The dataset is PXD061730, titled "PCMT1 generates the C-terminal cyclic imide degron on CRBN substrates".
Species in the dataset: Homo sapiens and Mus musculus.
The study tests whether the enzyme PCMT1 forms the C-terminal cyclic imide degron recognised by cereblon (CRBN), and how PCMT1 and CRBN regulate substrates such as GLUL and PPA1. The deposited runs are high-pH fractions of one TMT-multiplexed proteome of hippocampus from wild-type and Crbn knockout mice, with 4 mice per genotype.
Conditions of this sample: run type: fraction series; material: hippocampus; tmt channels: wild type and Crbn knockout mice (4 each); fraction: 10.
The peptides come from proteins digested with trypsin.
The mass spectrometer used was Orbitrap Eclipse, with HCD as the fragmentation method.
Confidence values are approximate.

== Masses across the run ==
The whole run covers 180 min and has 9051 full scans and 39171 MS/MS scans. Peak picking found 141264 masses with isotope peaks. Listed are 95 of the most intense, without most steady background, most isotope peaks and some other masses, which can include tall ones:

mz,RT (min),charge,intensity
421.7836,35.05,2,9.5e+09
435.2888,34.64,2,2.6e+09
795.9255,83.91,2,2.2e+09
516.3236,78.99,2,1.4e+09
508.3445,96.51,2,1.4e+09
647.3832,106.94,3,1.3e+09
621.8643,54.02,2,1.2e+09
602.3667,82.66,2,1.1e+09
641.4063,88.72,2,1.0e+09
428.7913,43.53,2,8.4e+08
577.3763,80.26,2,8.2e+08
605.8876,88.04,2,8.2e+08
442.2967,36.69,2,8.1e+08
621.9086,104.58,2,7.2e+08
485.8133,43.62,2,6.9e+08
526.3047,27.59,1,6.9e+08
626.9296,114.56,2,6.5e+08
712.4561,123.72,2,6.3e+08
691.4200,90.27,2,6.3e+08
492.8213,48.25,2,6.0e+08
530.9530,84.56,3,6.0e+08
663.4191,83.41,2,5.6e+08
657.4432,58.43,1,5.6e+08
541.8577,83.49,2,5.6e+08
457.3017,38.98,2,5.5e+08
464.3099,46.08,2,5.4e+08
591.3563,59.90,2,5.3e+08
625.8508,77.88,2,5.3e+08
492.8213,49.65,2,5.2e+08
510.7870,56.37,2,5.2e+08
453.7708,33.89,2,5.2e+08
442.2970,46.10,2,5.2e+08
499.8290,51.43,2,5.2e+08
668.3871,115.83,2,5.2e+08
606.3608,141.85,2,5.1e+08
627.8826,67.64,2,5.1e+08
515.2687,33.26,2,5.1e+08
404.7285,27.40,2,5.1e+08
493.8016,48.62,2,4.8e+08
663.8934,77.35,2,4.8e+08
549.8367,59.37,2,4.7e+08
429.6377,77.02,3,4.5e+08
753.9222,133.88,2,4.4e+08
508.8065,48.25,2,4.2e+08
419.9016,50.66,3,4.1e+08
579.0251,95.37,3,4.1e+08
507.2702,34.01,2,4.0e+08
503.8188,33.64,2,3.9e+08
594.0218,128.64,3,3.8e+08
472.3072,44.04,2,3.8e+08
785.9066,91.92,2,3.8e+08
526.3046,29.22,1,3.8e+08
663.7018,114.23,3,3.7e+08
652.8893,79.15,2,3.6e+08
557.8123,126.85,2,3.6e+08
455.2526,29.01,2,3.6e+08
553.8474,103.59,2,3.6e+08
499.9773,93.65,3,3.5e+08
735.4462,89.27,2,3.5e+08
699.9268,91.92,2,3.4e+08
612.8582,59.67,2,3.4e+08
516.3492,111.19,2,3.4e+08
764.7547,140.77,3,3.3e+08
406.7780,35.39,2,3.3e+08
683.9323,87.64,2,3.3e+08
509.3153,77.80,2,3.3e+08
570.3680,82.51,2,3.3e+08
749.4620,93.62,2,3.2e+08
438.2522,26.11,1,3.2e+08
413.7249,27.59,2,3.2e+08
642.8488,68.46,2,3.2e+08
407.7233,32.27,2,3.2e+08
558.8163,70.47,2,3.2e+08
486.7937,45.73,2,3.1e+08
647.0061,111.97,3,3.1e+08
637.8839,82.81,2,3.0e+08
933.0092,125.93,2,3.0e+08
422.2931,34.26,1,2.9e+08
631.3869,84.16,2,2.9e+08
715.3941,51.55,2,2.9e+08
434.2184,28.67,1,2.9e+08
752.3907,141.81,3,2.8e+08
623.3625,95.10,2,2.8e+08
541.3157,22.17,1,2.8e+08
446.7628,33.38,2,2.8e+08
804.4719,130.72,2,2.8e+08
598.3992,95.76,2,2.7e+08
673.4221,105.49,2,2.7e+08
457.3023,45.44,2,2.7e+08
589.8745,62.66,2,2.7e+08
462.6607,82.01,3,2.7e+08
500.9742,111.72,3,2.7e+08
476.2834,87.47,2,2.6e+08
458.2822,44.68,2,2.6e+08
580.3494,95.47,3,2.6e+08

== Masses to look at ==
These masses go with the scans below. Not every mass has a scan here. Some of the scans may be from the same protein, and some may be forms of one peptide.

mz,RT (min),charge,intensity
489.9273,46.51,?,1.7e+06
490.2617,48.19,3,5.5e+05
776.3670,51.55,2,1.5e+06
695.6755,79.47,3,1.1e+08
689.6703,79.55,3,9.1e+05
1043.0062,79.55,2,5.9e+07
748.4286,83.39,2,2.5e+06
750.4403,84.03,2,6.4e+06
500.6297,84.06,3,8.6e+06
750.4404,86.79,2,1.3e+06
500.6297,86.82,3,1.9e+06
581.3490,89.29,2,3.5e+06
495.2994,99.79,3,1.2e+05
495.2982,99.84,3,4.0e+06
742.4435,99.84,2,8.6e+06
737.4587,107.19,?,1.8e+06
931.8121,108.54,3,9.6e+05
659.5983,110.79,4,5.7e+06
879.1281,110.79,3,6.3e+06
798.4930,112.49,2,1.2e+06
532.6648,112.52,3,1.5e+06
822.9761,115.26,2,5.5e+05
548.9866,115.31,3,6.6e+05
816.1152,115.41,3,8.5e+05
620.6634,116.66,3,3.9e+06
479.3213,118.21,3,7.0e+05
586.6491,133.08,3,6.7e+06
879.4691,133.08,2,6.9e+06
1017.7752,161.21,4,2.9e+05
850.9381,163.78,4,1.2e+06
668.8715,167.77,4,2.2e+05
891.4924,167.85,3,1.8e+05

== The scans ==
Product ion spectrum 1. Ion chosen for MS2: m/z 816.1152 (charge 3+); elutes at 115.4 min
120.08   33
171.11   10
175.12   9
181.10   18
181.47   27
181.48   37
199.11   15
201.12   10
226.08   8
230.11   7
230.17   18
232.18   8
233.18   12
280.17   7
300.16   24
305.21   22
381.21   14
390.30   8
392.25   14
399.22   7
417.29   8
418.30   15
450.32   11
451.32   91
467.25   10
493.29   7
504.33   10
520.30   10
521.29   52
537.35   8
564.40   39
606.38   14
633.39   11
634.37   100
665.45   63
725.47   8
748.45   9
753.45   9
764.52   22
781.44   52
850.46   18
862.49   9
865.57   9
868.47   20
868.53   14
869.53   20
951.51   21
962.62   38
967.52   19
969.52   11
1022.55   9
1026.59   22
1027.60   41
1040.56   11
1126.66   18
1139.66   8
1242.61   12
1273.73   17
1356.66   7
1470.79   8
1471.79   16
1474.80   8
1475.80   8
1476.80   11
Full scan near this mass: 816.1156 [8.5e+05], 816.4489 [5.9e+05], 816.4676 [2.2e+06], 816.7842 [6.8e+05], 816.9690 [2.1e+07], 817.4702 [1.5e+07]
Ion assignments: 451.32 (y1 +K[+304.2071]), 564.40 (y2 +I), 665.45 (y3 +T), 764.52 (y4 +V), 865.57 (y5 +T), 962.62 (y6 +P), 392.25 (b1 +[+304.2071]-S), 521.29 (b2 +Q[+0.9840]), 634.37 (b3 +I), 781.44 (b4 +F), 868.47 (b5 +S), 969.52 (b6 +T), 1040.56 (b7 +A), 1242.61 (b9 +SD), 1356.66 (b10 +N), 850.46 (b5-H2O), 951.51 (b6-H2O), 1022.55 (b7-H2O), 493.29 (a2), 606.38 (a3), 753.45 (a4), 171.11 (internal-PT-CO), 181.10 (internal-PT-H2O), 199.11 (internal-PT), 201.12 (internal-TV), 399.22 (internal-PTVT), 120.08 (imm. F), 305.21 (cleaved tag)
Candidates, best first:
#1 [+304.2071]-SQ[+0.9840]IFSTASDNQPTVTIK[+304.2071] [0.99]

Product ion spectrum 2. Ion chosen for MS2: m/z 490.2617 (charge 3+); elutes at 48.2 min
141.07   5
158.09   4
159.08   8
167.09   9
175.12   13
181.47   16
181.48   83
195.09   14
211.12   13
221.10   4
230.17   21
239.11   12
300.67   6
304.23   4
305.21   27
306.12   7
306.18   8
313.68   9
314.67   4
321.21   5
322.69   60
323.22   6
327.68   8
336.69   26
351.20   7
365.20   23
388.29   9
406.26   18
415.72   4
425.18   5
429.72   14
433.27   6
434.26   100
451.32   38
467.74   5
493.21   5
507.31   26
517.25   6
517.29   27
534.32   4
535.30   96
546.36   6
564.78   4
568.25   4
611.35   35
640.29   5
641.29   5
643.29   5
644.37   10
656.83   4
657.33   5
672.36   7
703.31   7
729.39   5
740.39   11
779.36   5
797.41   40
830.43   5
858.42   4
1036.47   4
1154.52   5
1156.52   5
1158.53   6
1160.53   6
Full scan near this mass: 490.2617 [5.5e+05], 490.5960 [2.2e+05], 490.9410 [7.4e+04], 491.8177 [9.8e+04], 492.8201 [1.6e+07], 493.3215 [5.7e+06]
Ion assignments: 451.32 (y1 +K[+304.2071]), 611.35 (y2 +C[+57.0215]), 306.18 (y2++), 740.39 (y3 +E), 797.41 (y4 +G), 467.74 (y5++ +H), 434.26 (b1 +[+304.2071]-E), 535.30 (b2 +T), 672.36 (b3 +H), 336.69 (b3++), 729.39 (b4 +G), 365.20 (b4++), 858.42 (b5 +E), 429.72 (b5++), 517.29 (b2-H2O), 327.68 (b3-H2O++), 406.26 (a1), 507.31 (a2), 644.37 (a3), 830.43 (a5), 167.09 (internal-HG-CO), 195.09 (internal-HG), 211.12 (internal-TH-CO), 221.10 (internal-TH-H2O), 239.11 (internal-TH), 425.18 (internal-THGE), 305.21 (cleaved tag)
Candidates, best first:
#1 [+304.2071]-ETHGEC[+57.0215]K[+304.2071] [0.99]

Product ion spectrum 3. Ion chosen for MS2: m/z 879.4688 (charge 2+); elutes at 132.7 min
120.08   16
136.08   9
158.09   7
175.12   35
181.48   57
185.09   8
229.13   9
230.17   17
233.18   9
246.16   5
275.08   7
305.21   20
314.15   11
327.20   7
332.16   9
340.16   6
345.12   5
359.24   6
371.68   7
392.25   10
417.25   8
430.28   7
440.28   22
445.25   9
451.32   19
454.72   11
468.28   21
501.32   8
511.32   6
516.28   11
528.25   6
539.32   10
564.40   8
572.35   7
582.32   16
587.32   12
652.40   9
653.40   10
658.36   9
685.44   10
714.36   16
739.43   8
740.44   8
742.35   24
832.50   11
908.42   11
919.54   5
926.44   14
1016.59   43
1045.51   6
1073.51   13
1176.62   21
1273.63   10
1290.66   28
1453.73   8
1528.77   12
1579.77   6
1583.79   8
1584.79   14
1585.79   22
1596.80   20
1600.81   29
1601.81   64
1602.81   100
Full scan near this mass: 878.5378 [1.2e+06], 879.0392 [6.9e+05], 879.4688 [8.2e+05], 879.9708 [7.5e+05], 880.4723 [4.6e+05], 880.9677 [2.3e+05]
Ion assignments: 175.12 (y1 +R), 246.16 (y2 +A), 359.24 (y3 +L), 430.28 (y4 +A), 501.32 (y5 +A), 572.35 (y6 +A), 685.44 (y7 +L), 832.50 (y8 +F), 919.54 (y9 +S), 1016.59 (y10 +P), 1176.62 (y11 +C[+57.0215]), 1290.66 (y12 +N), 468.28 (b1 +[+304.2071]-Y), 582.32 (b2 +N), 742.35 (b3 +C[+57.0215]), 926.44 (b5 +PS), 1073.51 (b6 +F), 158.09 (y1-NH3), 229.13 (y2-NH3), 1273.63 (y12-NH3), 908.42 (b5-H2O), 440.28 (a1), 714.36 (a3), 1045.51 (a6), 314.15 (internal-PSF-H2O), 327.20 (internal-LAAA), 332.16 (internal-PSF), 345.12 (internal-C[+57.0215]PS), 445.25 (internal-PSFL), 516.28 (internal-PSFLA), 587.32 (internal-PSFLAA), 120.08 (imm. F), 136.08 (imm. Y), 305.21 (cleaved tag)
Candidates, best first:
#1 [+304.2071]-YNC[+57.0215]PSFLAAALAR [0.99]

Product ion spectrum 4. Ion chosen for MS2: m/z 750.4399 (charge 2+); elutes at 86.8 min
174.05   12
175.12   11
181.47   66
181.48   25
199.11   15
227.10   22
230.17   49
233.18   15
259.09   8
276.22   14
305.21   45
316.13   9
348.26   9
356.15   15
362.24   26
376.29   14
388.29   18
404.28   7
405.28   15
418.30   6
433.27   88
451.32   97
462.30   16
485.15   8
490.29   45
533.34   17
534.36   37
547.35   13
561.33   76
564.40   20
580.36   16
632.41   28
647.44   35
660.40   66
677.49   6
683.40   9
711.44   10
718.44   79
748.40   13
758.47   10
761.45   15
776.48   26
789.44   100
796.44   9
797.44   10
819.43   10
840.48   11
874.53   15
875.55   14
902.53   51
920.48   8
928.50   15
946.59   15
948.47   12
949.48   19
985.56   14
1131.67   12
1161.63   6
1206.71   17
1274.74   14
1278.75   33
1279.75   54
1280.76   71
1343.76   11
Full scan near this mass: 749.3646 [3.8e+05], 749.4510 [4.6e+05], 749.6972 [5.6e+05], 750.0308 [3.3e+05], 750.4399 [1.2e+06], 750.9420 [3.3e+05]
Ion assignments: 451.32 (y1 +K[+304.2071]), 711.44 (y3 +LM[+15.9949]), 840.48 (y4 +E), 362.24 (b1 +[+304.2071]-G), 490.29 (b2 +Q), 561.33 (b3 +A), 660.40 (b4 +V), 789.44 (b5 +E), 902.53 (b6 +L), 534.36 (y2-CH4SO), 647.44 (y3-CH4SO), 776.48 (y4-CH4SO), 875.55 (y5-CH4SO), 946.59 (y6-CH4SO), 985.56 (b7-CH4SO), 462.30 (a2), 533.34 (a3), 632.41 (a4), 761.45 (a5), 874.53 (a6), 718.44 (prec-CH4SO++), 305.21 (cleaved tag)
Candidates, best first:
#1 [+304.2071]-GQAVELM[+15.9949]K[+304.2071] [0.99]

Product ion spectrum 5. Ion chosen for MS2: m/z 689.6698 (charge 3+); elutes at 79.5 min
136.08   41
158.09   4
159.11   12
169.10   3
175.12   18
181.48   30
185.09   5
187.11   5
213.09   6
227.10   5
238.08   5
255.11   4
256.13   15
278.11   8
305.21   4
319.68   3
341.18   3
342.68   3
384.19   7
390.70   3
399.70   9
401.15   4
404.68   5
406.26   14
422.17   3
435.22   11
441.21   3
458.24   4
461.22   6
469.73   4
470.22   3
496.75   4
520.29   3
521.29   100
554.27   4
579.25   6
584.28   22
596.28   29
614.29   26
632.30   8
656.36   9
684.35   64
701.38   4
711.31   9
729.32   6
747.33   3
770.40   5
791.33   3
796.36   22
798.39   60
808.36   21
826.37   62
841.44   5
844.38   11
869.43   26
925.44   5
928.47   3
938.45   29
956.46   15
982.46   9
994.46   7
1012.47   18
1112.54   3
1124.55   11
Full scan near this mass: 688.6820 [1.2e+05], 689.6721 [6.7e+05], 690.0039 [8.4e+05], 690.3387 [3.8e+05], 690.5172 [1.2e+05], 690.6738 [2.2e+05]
Ion assignments: nothing assigned
Candidates, best first: none found

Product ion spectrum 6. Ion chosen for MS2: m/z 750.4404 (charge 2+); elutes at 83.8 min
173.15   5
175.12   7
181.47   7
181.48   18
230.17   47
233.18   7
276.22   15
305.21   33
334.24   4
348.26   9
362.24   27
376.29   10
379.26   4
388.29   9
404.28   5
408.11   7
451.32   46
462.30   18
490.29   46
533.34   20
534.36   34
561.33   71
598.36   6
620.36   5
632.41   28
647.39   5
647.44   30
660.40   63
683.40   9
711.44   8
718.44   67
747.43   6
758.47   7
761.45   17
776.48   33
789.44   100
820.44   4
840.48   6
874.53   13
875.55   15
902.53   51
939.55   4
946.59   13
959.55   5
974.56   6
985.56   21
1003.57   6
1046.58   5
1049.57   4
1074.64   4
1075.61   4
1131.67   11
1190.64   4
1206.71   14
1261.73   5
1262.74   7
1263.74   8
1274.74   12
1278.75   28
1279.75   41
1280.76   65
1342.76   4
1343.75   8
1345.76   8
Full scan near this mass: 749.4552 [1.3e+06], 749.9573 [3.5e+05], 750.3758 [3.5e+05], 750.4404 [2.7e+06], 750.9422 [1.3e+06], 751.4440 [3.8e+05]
Same precursor as scan 4, but 3 min earlier. Recurring here: that scan's b2, b3, b4, b5, b6, y1, y3 and y4.
Ion assignments: 451.32 (y1 +K[+304.2071]), 598.36 (y2 +M[+15.9949]), 711.44 (y3 +L), 840.48 (y4 +E), 939.55 (y5 +V), 362.24 (b1 +[+304.2071]-G), 490.29 (b2 +Q), 561.33 (b3 +A), 660.40 (b4 +V), 789.44 (b5 +E), 902.53 (b6 +L), 1049.57 (b7 +M[+15.9949]), 534.36 (y2-CH4SO), 647.44 (y3-CH4SO), 776.48 (y4-CH4SO), 875.55 (y5-CH4SO), 946.59 (y6-CH4SO), 1074.64 (y7-CH4SO), 985.56 (b7-CH4SO), 334.24 (a1), 462.30 (a2), 533.34 (a3), 632.41 (a4), 761.45 (a5), 874.53 (a6), 718.44 (prec-CH4SO++), 305.21 (cleaved tag)
Candidates, best first:
#1 [+304.2071]-GQAVELM[+15.9949]K[+304.2071] [0.99]

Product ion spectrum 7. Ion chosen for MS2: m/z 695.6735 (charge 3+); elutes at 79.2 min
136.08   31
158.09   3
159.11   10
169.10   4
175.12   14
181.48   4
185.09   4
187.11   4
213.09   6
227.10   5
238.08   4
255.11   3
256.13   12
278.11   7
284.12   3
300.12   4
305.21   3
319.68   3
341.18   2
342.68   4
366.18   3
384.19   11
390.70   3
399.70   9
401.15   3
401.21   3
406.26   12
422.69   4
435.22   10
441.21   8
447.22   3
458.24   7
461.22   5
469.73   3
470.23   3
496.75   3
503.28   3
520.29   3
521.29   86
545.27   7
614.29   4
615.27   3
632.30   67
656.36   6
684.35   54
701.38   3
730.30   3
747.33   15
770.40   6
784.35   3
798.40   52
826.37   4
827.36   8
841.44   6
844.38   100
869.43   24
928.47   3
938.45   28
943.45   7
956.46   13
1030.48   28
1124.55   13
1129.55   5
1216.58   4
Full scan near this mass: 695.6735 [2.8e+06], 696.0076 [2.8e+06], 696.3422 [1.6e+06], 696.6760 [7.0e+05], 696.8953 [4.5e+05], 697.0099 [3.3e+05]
Ion assignments: 175.12 (y1 +R), 401.21 (y3 +PE), 458.24 (y4 +G), 545.27 (y5 +S), 632.30 (y6 +S), 747.33 (y7 +D), 844.38 (y8 +P), 422.69 (y8++), 943.45 (y9 +V), 1030.48 (y10 +S), 1129.55 (y11 +V), 1216.58 (y12 +S), 406.26 (b1 +[+304.2071]-T), 521.29 (b2 +D), 684.35 (b3 +Y), 798.40 (b4 +N), 869.43 (b5 +A), 956.46 (b6 +S), 158.09 (y1-NH3), 384.19 (y3-NH3), 441.21 (y4-NH3), 614.29 (y6-H2O), 615.27 (y6-NH3), 730.30 (y7-NH3), 826.37 (y8-H2O), 827.36 (y8-NH3), 503.28 (b2-H2O), 938.45 (b6-H2O), 1124.55 (b8-H2O), 656.36 (a3), 770.40 (a4), 841.44 (a5), 928.47 (a6), 159.11 (internal-SV-CO), 169.10 (internal-SV-H2O), 185.09 (internal-PD-CO), 187.11 (internal-SV), 213.09 (internal-PD), 227.10 (internal-PE), 278.11 (internal-YN), 284.12 (internal-GPE), 300.12 (internal-PDS), 136.08 (imm. Y), 305.21 (cleaved tag)
Candidates, best first:
#1 [+304.2071]-TDYNASVSVPDSSGPER [0.99]

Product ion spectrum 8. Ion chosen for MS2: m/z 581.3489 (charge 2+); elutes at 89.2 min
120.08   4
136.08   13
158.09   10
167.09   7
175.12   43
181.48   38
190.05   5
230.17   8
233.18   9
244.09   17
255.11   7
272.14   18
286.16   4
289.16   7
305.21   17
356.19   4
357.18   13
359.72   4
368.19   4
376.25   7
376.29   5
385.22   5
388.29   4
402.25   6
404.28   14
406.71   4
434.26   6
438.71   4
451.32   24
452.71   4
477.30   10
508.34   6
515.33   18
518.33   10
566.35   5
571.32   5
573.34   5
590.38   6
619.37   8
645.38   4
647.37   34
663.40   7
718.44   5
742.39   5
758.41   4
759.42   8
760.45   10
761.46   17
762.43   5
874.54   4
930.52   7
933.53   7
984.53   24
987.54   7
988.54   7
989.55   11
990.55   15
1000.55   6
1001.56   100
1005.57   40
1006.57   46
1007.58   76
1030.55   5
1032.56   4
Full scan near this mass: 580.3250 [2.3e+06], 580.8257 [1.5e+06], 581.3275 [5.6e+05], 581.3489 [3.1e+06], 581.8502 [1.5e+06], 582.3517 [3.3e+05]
Ion assignments: 175.12 (y1 +R), 289.16 (y2 +N), 402.25 (y3 +L), 515.33 (y4 +I), 758.41 (y6 +NE), 404.28 (b1 +[+304.2071]-V), 518.33 (b2 +N), 647.37 (b3 +E), 760.45 (b4 +I), 158.09 (y1-NH3), 272.14 (y2-NH3), 385.22 (y3-NH3), 376.29 (a1), 619.37 (a3), 357.18 (internal-NEI), 305.21 (cleaved tag)
Candidates, best first:
#1 [+304.2071]-VNEILNR [0.99]

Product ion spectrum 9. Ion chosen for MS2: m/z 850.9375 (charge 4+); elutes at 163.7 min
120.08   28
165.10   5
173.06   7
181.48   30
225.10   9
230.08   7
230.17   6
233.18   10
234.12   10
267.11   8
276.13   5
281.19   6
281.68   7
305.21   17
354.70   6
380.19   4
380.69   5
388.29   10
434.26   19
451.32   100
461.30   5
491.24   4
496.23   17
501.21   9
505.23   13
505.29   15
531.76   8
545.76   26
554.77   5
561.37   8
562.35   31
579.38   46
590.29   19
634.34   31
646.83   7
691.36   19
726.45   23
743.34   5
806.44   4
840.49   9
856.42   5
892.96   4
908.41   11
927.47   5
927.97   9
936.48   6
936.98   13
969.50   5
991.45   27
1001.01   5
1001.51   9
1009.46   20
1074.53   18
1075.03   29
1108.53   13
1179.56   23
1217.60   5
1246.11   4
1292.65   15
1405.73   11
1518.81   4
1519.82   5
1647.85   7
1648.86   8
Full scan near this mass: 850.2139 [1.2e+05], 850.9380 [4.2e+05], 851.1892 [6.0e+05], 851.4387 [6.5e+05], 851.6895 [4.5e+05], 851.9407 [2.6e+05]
Ion assignments: 451.32 (y1 +K[+304.2071]), 579.38 (y2 +Q), 726.45 (y3 +F), 840.49 (y4 +N), 434.26 (b1 +[+304.2071]-E), 505.29 (b2 +A), 634.34 (b3 +E), 691.36 (b4 +G), 908.41 (b6 +C[+57.0215]G), 1009.46 (b7 +T), 1108.53 (b8 +V), 1179.56 (b9 +A), 1292.65 (b10 +L), 1405.73 (b11 +L), 1518.81 (b12 +L), 1647.85 (b13 +E), 892.96 (b14++ +H), 936.48 (b15++ +S), 1074.53 (b17++ +FE), 561.37 (y2-H2O), 562.35 (y2-NH3), 281.68 (y2-NH3++), 991.45 (b7-H2O), 927.47 (b15-H2O++), 1001.01 (b16-H2O++), 173.06 (internal-GD), 225.10 (internal-HS), 230.08 (internal-GDG), 267.11 (internal-EH), 276.13 (internal-FQ), 380.19 (internal-LEH), 501.21 (internal-EHSF), 120.08 (imm. F), 305.21 (cleaved tag), 927.97 (b15-H2O++ isotope), 1001.51 (b16-H2O++ isotope), 1075.03 (b17++ isotope), 1519.82 (b12 isotope), 1648.86 (b13 isotope)
Candidates, best first:
#1 [+304.2071]-EAEGC[+57.0215]GTVALLLEHSFELGDGANFQK[+304.2071] [0.99]

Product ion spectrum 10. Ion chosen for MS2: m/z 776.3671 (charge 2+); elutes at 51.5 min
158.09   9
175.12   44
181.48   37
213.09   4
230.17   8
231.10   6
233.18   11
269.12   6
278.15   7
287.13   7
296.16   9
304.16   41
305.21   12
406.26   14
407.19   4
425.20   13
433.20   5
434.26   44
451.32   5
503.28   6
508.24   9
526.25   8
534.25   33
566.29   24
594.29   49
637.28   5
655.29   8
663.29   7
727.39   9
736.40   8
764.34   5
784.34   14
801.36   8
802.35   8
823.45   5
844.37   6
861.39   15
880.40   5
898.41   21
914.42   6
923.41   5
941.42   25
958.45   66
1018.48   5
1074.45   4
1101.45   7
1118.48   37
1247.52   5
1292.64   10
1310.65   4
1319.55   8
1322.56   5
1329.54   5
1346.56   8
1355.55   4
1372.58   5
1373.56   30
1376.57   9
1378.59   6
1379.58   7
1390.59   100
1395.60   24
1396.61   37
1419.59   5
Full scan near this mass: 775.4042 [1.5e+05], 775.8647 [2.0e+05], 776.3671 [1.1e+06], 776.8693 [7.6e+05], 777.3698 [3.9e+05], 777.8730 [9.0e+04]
Ion assignments: 175.12 (y1 +R), 304.16 (y2 +E), 433.20 (y3 +E), 534.25 (y4 +T), 663.29 (y5 +E), 764.34 (y6 +T), 861.39 (y7 +P), 958.45 (y8 +P), 1118.48 (y9 +C[+57.0215]), 434.26 (b1 +[+304.2071]-E), 594.29 (b2 +C[+57.0215]), 1018.48 (b6), 158.09 (y1-NH3), 287.13 (y2-NH3), 844.37 (y7-NH3), 941.42 (y8-NH3), 1101.45 (y9-NH3), 406.26 (a1), 566.29 (a2), 213.09 (internal-TE-H2O), 231.10 (internal-TE), 278.15 (internal-PPT-H2O), 296.16 (internal-PPT), 425.20 (internal-PPTE), 526.25 (internal-PPTET), 655.29 (internal-PPTETE), 305.21 (cleaved tag)
Candidates, best first:
#1 [+304.2071]-EC[+57.0215]PPTETEER [0.99]

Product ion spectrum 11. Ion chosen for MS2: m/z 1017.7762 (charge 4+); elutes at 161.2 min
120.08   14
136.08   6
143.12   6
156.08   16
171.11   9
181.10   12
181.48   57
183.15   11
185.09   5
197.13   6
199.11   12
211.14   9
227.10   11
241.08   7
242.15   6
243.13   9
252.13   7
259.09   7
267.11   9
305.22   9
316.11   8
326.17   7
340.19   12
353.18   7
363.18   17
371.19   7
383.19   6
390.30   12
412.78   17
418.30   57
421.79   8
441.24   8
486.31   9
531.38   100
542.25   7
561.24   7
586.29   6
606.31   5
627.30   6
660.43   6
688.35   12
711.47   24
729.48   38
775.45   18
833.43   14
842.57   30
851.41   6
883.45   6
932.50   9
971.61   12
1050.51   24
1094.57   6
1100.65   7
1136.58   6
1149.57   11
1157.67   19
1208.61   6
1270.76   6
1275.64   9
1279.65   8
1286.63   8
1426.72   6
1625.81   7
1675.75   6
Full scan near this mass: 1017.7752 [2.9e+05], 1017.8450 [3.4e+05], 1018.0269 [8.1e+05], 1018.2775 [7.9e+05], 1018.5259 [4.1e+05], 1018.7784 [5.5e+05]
Ion assignments: 156.08 (y1 +H), 561.24 (y4 +NYQ), 418.30 (b1 +[+304.2071]-I), 531.38 (b2 +I), 729.48 (b4 +PT), 842.57 (b5 +L), 971.61 (b6 +E), 1100.65 (b7 +E), 1157.67 (b8 +G), 1270.76 (b9 +L), 267.11 (y2-NH3), 711.47 (b4-H2O), 390.30 (a1), 143.12 (internal-GL-CO), 171.11 (internal-GL), 181.10 (internal-PT-H2O), 183.15 (internal-IP-CO), 185.09 (internal-PS), 199.11 (internal-PT), 211.14 (internal-IP), 241.08 (internal-EE-H2O), 242.15 (internal-LQ), 243.13 (internal-LE), 259.09 (internal-EE), 316.11 (internal-EEG), 340.19 (internal-PLE), 371.19 (internal-PTAT), 383.19 (internal-PSPT), 441.24 (internal-PTLE), 542.25 (internal-PLESD), 586.29 (internal-PTATSQ), 627.30 (internal-PTLEEG), 136.08 (imm. Y), 305.22 (cleaved tag)
Candidates, best first:
#1 [+304.2071]-IIPTLEEGLQLPSPTATSQLPLESDAVEC[+57.0215]LNYQH [0.90]

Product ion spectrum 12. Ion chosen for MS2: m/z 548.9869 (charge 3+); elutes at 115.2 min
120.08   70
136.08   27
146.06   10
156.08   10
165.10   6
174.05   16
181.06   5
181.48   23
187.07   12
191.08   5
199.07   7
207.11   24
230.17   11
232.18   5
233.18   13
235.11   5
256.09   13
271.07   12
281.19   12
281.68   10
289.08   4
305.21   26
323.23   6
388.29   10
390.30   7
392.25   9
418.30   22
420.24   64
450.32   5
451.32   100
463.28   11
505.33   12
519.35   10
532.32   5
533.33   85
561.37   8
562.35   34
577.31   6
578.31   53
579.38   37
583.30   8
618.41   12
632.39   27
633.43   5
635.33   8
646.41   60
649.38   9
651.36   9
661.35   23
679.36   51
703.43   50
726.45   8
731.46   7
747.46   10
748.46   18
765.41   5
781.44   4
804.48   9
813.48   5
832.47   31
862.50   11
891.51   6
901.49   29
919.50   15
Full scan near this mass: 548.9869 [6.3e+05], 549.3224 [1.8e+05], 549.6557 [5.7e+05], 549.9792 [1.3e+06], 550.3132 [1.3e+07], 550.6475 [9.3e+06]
Ion assignments: 451.32 (y1 +K[+304.2071]), 579.38 (y2 +Q), 726.45 (y3 +F), 813.48 (y4 +S), 420.24 (b1 +[+304.2071]-D), 533.33 (b2 +L), 646.41 (b3 +L), 703.43 (b4 +G), 832.47 (b5 +E), 919.50 (b6 +S), 561.37 (y2-H2O), 562.35 (y2-NH3), 281.68 (y2-NH3++), 901.49 (b6-H2O), 392.25 (a1), 505.33 (a2), 618.41 (a3), 804.48 (a5), 891.51 (a6), 187.07 (internal-GE), 207.11 (internal-SF-CO), 235.11 (internal-SF), 120.08 (imm. F), 305.21 (cleaved tag)
Candidates, best first:
#1 [+304.2071]-DLLGESFQK[+304.2071] [0.99]

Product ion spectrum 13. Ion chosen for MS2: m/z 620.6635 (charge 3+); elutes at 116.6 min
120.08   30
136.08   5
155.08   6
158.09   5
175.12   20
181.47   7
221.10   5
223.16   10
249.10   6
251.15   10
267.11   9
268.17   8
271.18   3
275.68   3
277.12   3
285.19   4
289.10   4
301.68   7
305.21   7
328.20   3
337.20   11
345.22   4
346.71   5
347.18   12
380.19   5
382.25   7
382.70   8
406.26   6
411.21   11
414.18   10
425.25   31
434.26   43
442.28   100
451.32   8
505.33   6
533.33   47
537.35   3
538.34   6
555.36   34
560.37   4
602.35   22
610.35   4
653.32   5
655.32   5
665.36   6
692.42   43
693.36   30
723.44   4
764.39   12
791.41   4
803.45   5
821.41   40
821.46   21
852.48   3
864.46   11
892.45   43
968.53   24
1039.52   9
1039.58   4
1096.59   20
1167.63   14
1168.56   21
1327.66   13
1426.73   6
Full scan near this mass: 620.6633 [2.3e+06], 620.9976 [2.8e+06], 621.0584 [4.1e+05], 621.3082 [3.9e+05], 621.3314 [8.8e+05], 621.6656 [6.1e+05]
Ion assignments: 175.12 (y1 +R), 345.22 (y3 +GL), 442.28 (y4 +P), 555.36 (y5 +L), 692.42 (y6 +H), 346.71 (y6++), 821.46 (y7 +E), 968.53 (y8 +F), 1096.59 (y10 +GA), 1167.63 (y11 +A), 1327.66 (y12 +C[+57.0215]), 1426.73 (y13 +V), 434.26 (b1 +[+304.2071]-E), 533.33 (b2 +V), 693.36 (b3 +C[+57.0215]), 764.39 (b4 +A), 821.41 (b5 +G), 892.45 (b6 +A), 1039.52 (b7 +F), 1168.56 (b8 +E), 653.32 (b9++ +H), 158.09 (y1-NH3), 271.18 (y2-NH3), 328.20 (y3-NH3), 425.25 (y4-NH3), 538.34 (y5-NH3), 803.45 (y7-H2O), 655.32 (y12-H2O++), 406.26 (a1), 505.33 (a2), 665.36 (a3), 864.46 (a6), 155.08 (internal-PG), 223.16 (internal-HL-CO), 249.10 (internal-EH-H2O), 251.15 (internal-HL), 267.11 (internal-EH), 268.17 (internal-LPG), 277.12 (internal-FE), 289.10 (internal-C[+57.0215]AG), 380.19 (internal-EHL), 414.18 (internal-FEH), 120.08 (imm. F), 305.21 (cleaved tag)
Candidates, best first:
#1 [+304.2071]-EVC[+57.0215]AGAFEHLPGLR [0.99]

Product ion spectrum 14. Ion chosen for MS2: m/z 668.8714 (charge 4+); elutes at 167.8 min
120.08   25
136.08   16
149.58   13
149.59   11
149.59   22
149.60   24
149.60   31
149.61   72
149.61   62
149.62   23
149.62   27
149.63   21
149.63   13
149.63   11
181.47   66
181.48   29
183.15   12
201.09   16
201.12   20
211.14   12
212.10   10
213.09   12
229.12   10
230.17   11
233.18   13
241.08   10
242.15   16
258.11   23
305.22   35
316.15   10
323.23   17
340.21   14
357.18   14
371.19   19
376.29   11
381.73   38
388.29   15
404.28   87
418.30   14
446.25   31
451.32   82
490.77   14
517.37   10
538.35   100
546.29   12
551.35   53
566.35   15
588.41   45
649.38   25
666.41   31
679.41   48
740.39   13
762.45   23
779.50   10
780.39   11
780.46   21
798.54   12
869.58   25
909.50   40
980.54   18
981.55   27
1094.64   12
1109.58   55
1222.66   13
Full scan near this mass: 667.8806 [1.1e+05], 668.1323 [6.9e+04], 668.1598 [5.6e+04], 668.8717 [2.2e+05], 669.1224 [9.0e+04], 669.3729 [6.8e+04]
Ion assignments: 451.32 (y1 +K[+304.2071]), 538.35 (y2 +S), 666.41 (y3 +Q), 779.50 (y4 +L), 981.55 (y6 +SD), 1094.64 (y7 +I), 404.28 (b1 +[+304.2071]-V), 551.35 (b2 +F), 679.41 (b3 +Q), 780.46 (b4 +T), 909.50 (b5 +E), 980.54 (b6 +A), 1109.58 (b7 +E), 1222.66 (b8 +L), 649.38 (y3-NH3), 762.45 (b4-H2O), 376.29 (a1), 201.09 (internal-EA), 201.12 (internal-IS), 229.12 (internal-EV), 242.15 (internal-LQ), 258.11 (internal-QE), 316.15 (internal-ISD), 357.18 (internal-QEV), 371.19 (internal-ELQ), 120.08 (imm. F), 305.22 (cleaved tag)
Candidates, best first:
#1 [+304.2071]-VFQTEAELQEVISDLQSK[+304.2071] [0.99]

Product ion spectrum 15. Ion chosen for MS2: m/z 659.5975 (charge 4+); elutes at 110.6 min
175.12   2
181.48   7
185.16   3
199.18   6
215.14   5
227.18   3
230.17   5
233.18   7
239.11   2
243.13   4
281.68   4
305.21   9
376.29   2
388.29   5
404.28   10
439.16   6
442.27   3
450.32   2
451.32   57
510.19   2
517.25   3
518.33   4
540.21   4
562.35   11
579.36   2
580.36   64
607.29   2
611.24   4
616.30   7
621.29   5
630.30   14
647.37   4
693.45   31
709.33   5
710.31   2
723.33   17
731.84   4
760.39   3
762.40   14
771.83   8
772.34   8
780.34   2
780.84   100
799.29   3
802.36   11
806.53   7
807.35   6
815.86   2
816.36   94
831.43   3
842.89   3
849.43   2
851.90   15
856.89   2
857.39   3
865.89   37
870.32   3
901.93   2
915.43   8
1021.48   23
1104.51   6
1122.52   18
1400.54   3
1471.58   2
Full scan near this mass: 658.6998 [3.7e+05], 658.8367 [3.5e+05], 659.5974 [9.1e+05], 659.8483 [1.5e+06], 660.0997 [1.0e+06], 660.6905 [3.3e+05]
Ion assignments: 451.32 (y1 +K[+304.2071]), 580.36 (y2 +E), 693.45 (y3 +L), 806.53 (y4 +I), 404.28 (b1 +[+304.2071]-V), 518.33 (b2 +N), 647.37 (b3 +E), 762.40 (b4 +D), 849.43 (b5 +S), 1021.48 (b7 +GD), 1122.52 (b8 +T), 630.30 (b9++ +H), 723.33 (b11++ +GE), 780.84 (b12++ +D), 816.36 (b13++ +A), 865.89 (b14++ +V), 915.43 (b15++ +V), 562.35 (y2-H2O), 281.68 (y2-H2O++), 1104.51 (b8-H2O), 621.29 (b9-H2O++), 771.83 (b12-H2O++), 807.35 (b13-H2O++), 856.89 (b14-H2O++), 857.39 (b14-NH3++), 376.29 (a1), 199.18 (internal-IL-CO), 215.14 (internal-LE-CO), 227.18 (internal-IL), 239.11 (internal-TH), 243.13 (internal-LE), 439.16 (internal-HGED), 305.21 (cleaved tag), 772.34 (b12-H2O++ isotope)
Candidates, best first:
#1 [+304.2071]-VNEDSGDTHGEDAVVILEK[+304.2071] [0.99]

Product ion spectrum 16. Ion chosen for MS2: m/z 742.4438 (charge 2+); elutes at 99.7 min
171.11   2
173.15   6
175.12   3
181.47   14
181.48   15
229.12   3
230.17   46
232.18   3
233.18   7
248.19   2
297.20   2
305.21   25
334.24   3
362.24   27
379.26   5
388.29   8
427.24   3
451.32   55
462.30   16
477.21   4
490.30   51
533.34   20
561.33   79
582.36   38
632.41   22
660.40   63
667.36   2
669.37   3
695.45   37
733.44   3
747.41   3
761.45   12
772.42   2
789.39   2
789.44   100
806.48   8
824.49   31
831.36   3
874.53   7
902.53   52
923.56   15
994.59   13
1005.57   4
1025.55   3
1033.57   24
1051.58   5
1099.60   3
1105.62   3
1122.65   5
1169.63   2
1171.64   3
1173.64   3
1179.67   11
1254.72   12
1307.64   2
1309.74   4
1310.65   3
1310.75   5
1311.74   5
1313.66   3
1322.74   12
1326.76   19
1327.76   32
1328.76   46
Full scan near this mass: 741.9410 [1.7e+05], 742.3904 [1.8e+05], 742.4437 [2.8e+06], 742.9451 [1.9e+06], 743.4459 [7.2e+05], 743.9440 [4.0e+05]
Relative to scan 4, this peptide measures about 15.99 Da lighter. The peaks in common include that scan's b1, b2, b3, b4, b5, b6 and y1. Moved by the same mass: that scan's y3 to 695.45, y4 to 824.49.
Ion assignments: 451.32 (y1 +K[+304.2071]), 582.36 (y2 +M), 695.45 (y3 +L), 824.49 (y4 +E), 923.56 (y5 +V), 994.59 (y6 +A), 1122.65 (y7 +Q), 362.24 (b1 +[+304.2071]-G), 490.30 (b2 +Q), 561.33 (b3 +A), 660.40 (b4 +V), 789.44 (b5 +E), 902.53 (b6 +L), 1033.57 (b7 +M), 806.48 (y4-H2O), 1105.62 (y7-NH3), 772.42 (b5-NH3), 334.24 (a1), 462.30 (a2), 533.34 (a3), 632.41 (a4), 761.45 (a5), 874.53 (a6), 1005.57 (a7), 733.44 (prec-H2O++), 171.11 (internal-AV), 229.12 (internal-VE), 305.21 (cleaved tag)
Candidates, best first:
#1 [+304.2071]-GQAVELMK[+304.2071] [0.99]

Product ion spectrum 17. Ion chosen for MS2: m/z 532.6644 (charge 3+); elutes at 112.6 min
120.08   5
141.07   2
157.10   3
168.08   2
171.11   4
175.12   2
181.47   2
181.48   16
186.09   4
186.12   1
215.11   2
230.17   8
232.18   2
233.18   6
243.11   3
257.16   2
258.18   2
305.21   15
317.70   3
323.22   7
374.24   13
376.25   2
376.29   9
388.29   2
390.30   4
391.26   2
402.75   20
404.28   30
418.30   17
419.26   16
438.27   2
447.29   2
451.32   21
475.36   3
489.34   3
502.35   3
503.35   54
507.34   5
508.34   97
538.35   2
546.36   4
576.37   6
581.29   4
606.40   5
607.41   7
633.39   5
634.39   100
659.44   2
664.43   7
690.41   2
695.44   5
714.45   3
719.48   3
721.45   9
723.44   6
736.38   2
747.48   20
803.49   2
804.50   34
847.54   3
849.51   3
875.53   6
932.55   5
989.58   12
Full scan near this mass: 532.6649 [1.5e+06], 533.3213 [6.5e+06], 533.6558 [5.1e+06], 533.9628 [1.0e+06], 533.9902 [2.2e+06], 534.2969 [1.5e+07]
Ion assignments: 451.32 (y1 +K[+304.2071]), 508.34 (y2 +G), 607.41 (y3 +V), 664.43 (y4 +G), 721.45 (y5 +G), 849.51 (y7 +GA), 404.28 (b1 +[+304.2071]-V), 503.35 (b2 +V), 634.39 (b3 +M), 747.48 (b4 +L), 804.50 (b5 +G), 875.53 (b6 +A), 932.55 (b7 +G), 989.58 (b8 +G), 376.29 (a1), 475.36 (a2), 606.40 (a3), 719.48 (a4), 847.54 (a6), 157.10 (internal-GV), 171.11 (internal-LG), 186.09 (internal-GAG), 243.11 (internal-GAGG), 305.21 (cleaved tag)
Candidates, best first:
#1 [+304.2071]-VVMLGAGGVGK[+304.2071] [0.99]

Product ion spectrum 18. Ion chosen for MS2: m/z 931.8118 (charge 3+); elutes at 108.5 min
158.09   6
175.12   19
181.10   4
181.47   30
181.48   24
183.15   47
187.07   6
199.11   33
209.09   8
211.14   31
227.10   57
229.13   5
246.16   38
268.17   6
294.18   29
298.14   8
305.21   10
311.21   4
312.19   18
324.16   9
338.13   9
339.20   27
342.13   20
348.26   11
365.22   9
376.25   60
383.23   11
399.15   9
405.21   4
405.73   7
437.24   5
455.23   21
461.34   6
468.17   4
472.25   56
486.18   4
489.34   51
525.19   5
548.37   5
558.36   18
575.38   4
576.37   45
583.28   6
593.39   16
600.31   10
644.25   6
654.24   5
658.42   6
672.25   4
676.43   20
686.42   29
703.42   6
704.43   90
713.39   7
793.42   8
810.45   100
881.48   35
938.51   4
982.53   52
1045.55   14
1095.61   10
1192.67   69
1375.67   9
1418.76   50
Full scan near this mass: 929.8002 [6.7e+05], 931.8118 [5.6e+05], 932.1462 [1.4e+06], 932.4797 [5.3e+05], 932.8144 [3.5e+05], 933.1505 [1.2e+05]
Ion assignments: 175.12 (y1 +R), 246.16 (y2 +A), 472.25 (y4 +PE), 600.31 (y5 +Q), 713.39 (y6 +L), 810.45 (y7 +P), 405.73 (y7++), 881.48 (y8 +A), 982.53 (y9 +T), 1095.61 (y10 +L), 1192.67 (y11 +P), 1418.76 (y13 +PE), 376.25 (b1 +[+304.2071]-A), 489.34 (b2 +L), 576.37 (b3 +S), 704.43 (b4 +Q), 1045.55 (b7 +PED), 1375.67 (b11), 158.09 (y1-NH3), 229.13 (y2-NH3), 455.23 (y4-NH3), 583.28 (y5-NH3), 793.42 (y7-NH3), 558.36 (b3-H2O), 686.42 (b4-H2O), 348.26 (a1), 461.34 (a2), 548.37 (a3), 676.43 (a4), 183.15 (internal-PL-CO), 187.07 (internal-GE), 199.11 (internal-PE-CO), 209.09 (internal-PE-H2O), 211.14 (internal-PL), 227.10 (internal-PE), 294.18 (internal-PLT-H2O), 298.14 (internal-PEA), 312.19 (internal-PLT), 324.16 (internal-PEP), 339.20 (internal-PLQ), 342.13 (internal-PED), 383.23 (internal-PLTA), 399.15 (internal-PEDG), 437.24 (internal-PEPL), 486.18 (internal-PEDGS), 305.21 (cleaved tag)
Candidates, best first:
#1 [+304.2071]-ALSQPEDGSGEPEPLTAPLQPEAR [0.99]

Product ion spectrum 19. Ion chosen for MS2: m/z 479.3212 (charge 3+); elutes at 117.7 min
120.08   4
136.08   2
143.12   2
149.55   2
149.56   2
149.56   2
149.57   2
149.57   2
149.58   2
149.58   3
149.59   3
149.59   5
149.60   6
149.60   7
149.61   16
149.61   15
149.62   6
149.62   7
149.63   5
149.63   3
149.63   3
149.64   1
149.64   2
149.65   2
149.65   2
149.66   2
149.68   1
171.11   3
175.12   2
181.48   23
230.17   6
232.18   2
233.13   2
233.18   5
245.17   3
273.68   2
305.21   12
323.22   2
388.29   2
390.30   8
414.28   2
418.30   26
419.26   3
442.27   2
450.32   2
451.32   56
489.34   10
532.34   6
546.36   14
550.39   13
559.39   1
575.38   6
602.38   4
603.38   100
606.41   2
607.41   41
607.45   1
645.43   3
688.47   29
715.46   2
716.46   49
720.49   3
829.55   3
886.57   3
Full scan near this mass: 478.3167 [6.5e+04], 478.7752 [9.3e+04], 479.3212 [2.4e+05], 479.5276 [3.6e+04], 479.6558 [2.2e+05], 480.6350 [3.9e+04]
Ion assignments: 451.32 (y1 +K[+304.2071]), 550.39 (y2 +V), 607.41 (y3 +G), 720.49 (y4 +I), 418.30 (b1 +[+304.2071]-L), 489.34 (b2 +A), 546.36 (b3 +G), 603.38 (b4 +G), 716.46 (b5 +I), 829.55 (b6 +I), 886.57 (b7 +G), 390.30 (a1), 575.38 (a4), 688.47 (a5), 143.12 (internal-GI-CO), 171.11 (internal-GI), 305.21 (cleaved tag)
Candidates, best first:
#1 [+304.2071]-LAGGIIGVK[+304.2071] [0.99]

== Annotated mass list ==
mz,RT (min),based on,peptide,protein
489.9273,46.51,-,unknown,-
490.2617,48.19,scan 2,[+304.2071]-ETHGEC[+57.0215]K[+304.2071],Ppm1e
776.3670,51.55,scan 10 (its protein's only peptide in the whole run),[+304.2071]-EC[+57.0215]PPTETEER,Mlycd (rests on one peptide)
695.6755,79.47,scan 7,[+304.2071]-TDYNASVSVPDSSGPER,Hnrnpk
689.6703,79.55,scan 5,unknown,-
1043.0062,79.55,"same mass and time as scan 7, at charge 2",[+304.2071]-TDYNASVSVPDSSGPER,Hnrnpk
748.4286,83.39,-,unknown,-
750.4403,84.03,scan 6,[+304.2071]-GQAVELM[+15.9949]K[+304.2071],Ppm1e
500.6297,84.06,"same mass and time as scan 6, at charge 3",[+304.2071]-GQAVELM[+15.9949]K[+304.2071],Ppm1e
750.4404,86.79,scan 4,[+304.2071]-GQAVELM[+15.9949]K[+304.2071],Ppm1e
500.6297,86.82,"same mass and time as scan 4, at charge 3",[+304.2071]-GQAVELM[+15.9949]K[+304.2071],Ppm1e
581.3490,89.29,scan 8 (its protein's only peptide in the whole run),[+304.2071]-VNEILNR,Ccdc25 (rests on one peptide)
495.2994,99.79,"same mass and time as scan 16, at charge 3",[+304.2071]-GQAVELMK[+304.2071],Ppm1e
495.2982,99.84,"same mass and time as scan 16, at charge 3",[+304.2071]-GQAVELMK[+304.2071],Ppm1e
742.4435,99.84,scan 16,[+304.2071]-GQAVELMK[+304.2071],Ppm1e
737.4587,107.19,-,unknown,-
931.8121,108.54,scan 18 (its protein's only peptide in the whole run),[+304.2071]-ALSQPEDGSGEPEPLTAPLQPEAR,Amfr (rests on one peptide)
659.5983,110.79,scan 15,[+304.2071]-VNEDSGDTHGEDAVVILEK[+304.2071],Dcps
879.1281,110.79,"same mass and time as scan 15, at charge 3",[+304.2071]-VNEDSGDTHGEDAVVILEK[+304.2071],Dcps
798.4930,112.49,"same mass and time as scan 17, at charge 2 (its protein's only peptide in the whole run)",[+304.2071]-VVMLGAGGVGK[+304.2071],Rit2 (rests on one peptide)
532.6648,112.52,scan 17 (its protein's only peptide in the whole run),[+304.2071]-VVMLGAGGVGK[+304.2071],Rit2 (rests on one peptide)
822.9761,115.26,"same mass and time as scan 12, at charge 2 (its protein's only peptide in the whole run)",[+304.2071]-DLLGESFQK[+304.2071],Znf598 (rests on one peptide)
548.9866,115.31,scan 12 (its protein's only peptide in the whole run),[+304.2071]-DLLGESFQK[+304.2071],Znf598 (rests on one peptide)
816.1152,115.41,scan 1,[+304.2071]-SQ[+0.9840]IFSTASDNQPTVTIK[+304.2071],Hspa5
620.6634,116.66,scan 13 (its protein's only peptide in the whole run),[+304.2071]-EVC[+57.0215]AGAFEHLPGLR,Tpbg (rests on one peptide)
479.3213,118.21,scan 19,[+304.2071]-LAGGIIGVK[+304.2071],Hnrnpk
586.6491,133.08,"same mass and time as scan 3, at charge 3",[+304.2071]-YNC[+57.0215]PSFLAAALAR,Ppm1e
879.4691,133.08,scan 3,[+304.2071]-YNC[+57.0215]PSFLAAALAR,Ppm1e
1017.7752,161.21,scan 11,[+304.2071]-IIPTLEEGLQLPSPTATSQLPLESDAVEC[+57.0215]LNYQH,Hnrnpk
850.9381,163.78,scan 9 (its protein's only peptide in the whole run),[+304.2071]-EAEGC[+57.0215]GTVALLLEHSFELGDGANFQK[+304.2071],Emc10 (rests on one peptide)
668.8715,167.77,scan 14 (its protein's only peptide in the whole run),[+304.2071]-VFQTEAELQEVISDLQSK[+304.2071],Rad50 (rests on one peptide)
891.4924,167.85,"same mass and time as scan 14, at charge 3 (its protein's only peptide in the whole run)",[+304.2071]-VFQTEAELQEVISDLQSK[+304.2071],Rad50 (rests on one peptide)

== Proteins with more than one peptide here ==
- Scans 2, 3, 4, 6 and 16: 3 peptides of Protein phosphatase 1E (Ppm1e, Q80TL0). These scans cover residues 152-164, 355-362 and 517-523 of its 749 residues.
- Scans 7, 11 and 19: 3 peptides of Heterogeneous nuclear ribonucleoprotein K (Hnrnpk, P61979). These scans cover residues 70-86, 104-137 and 155-163 of its 463 residues.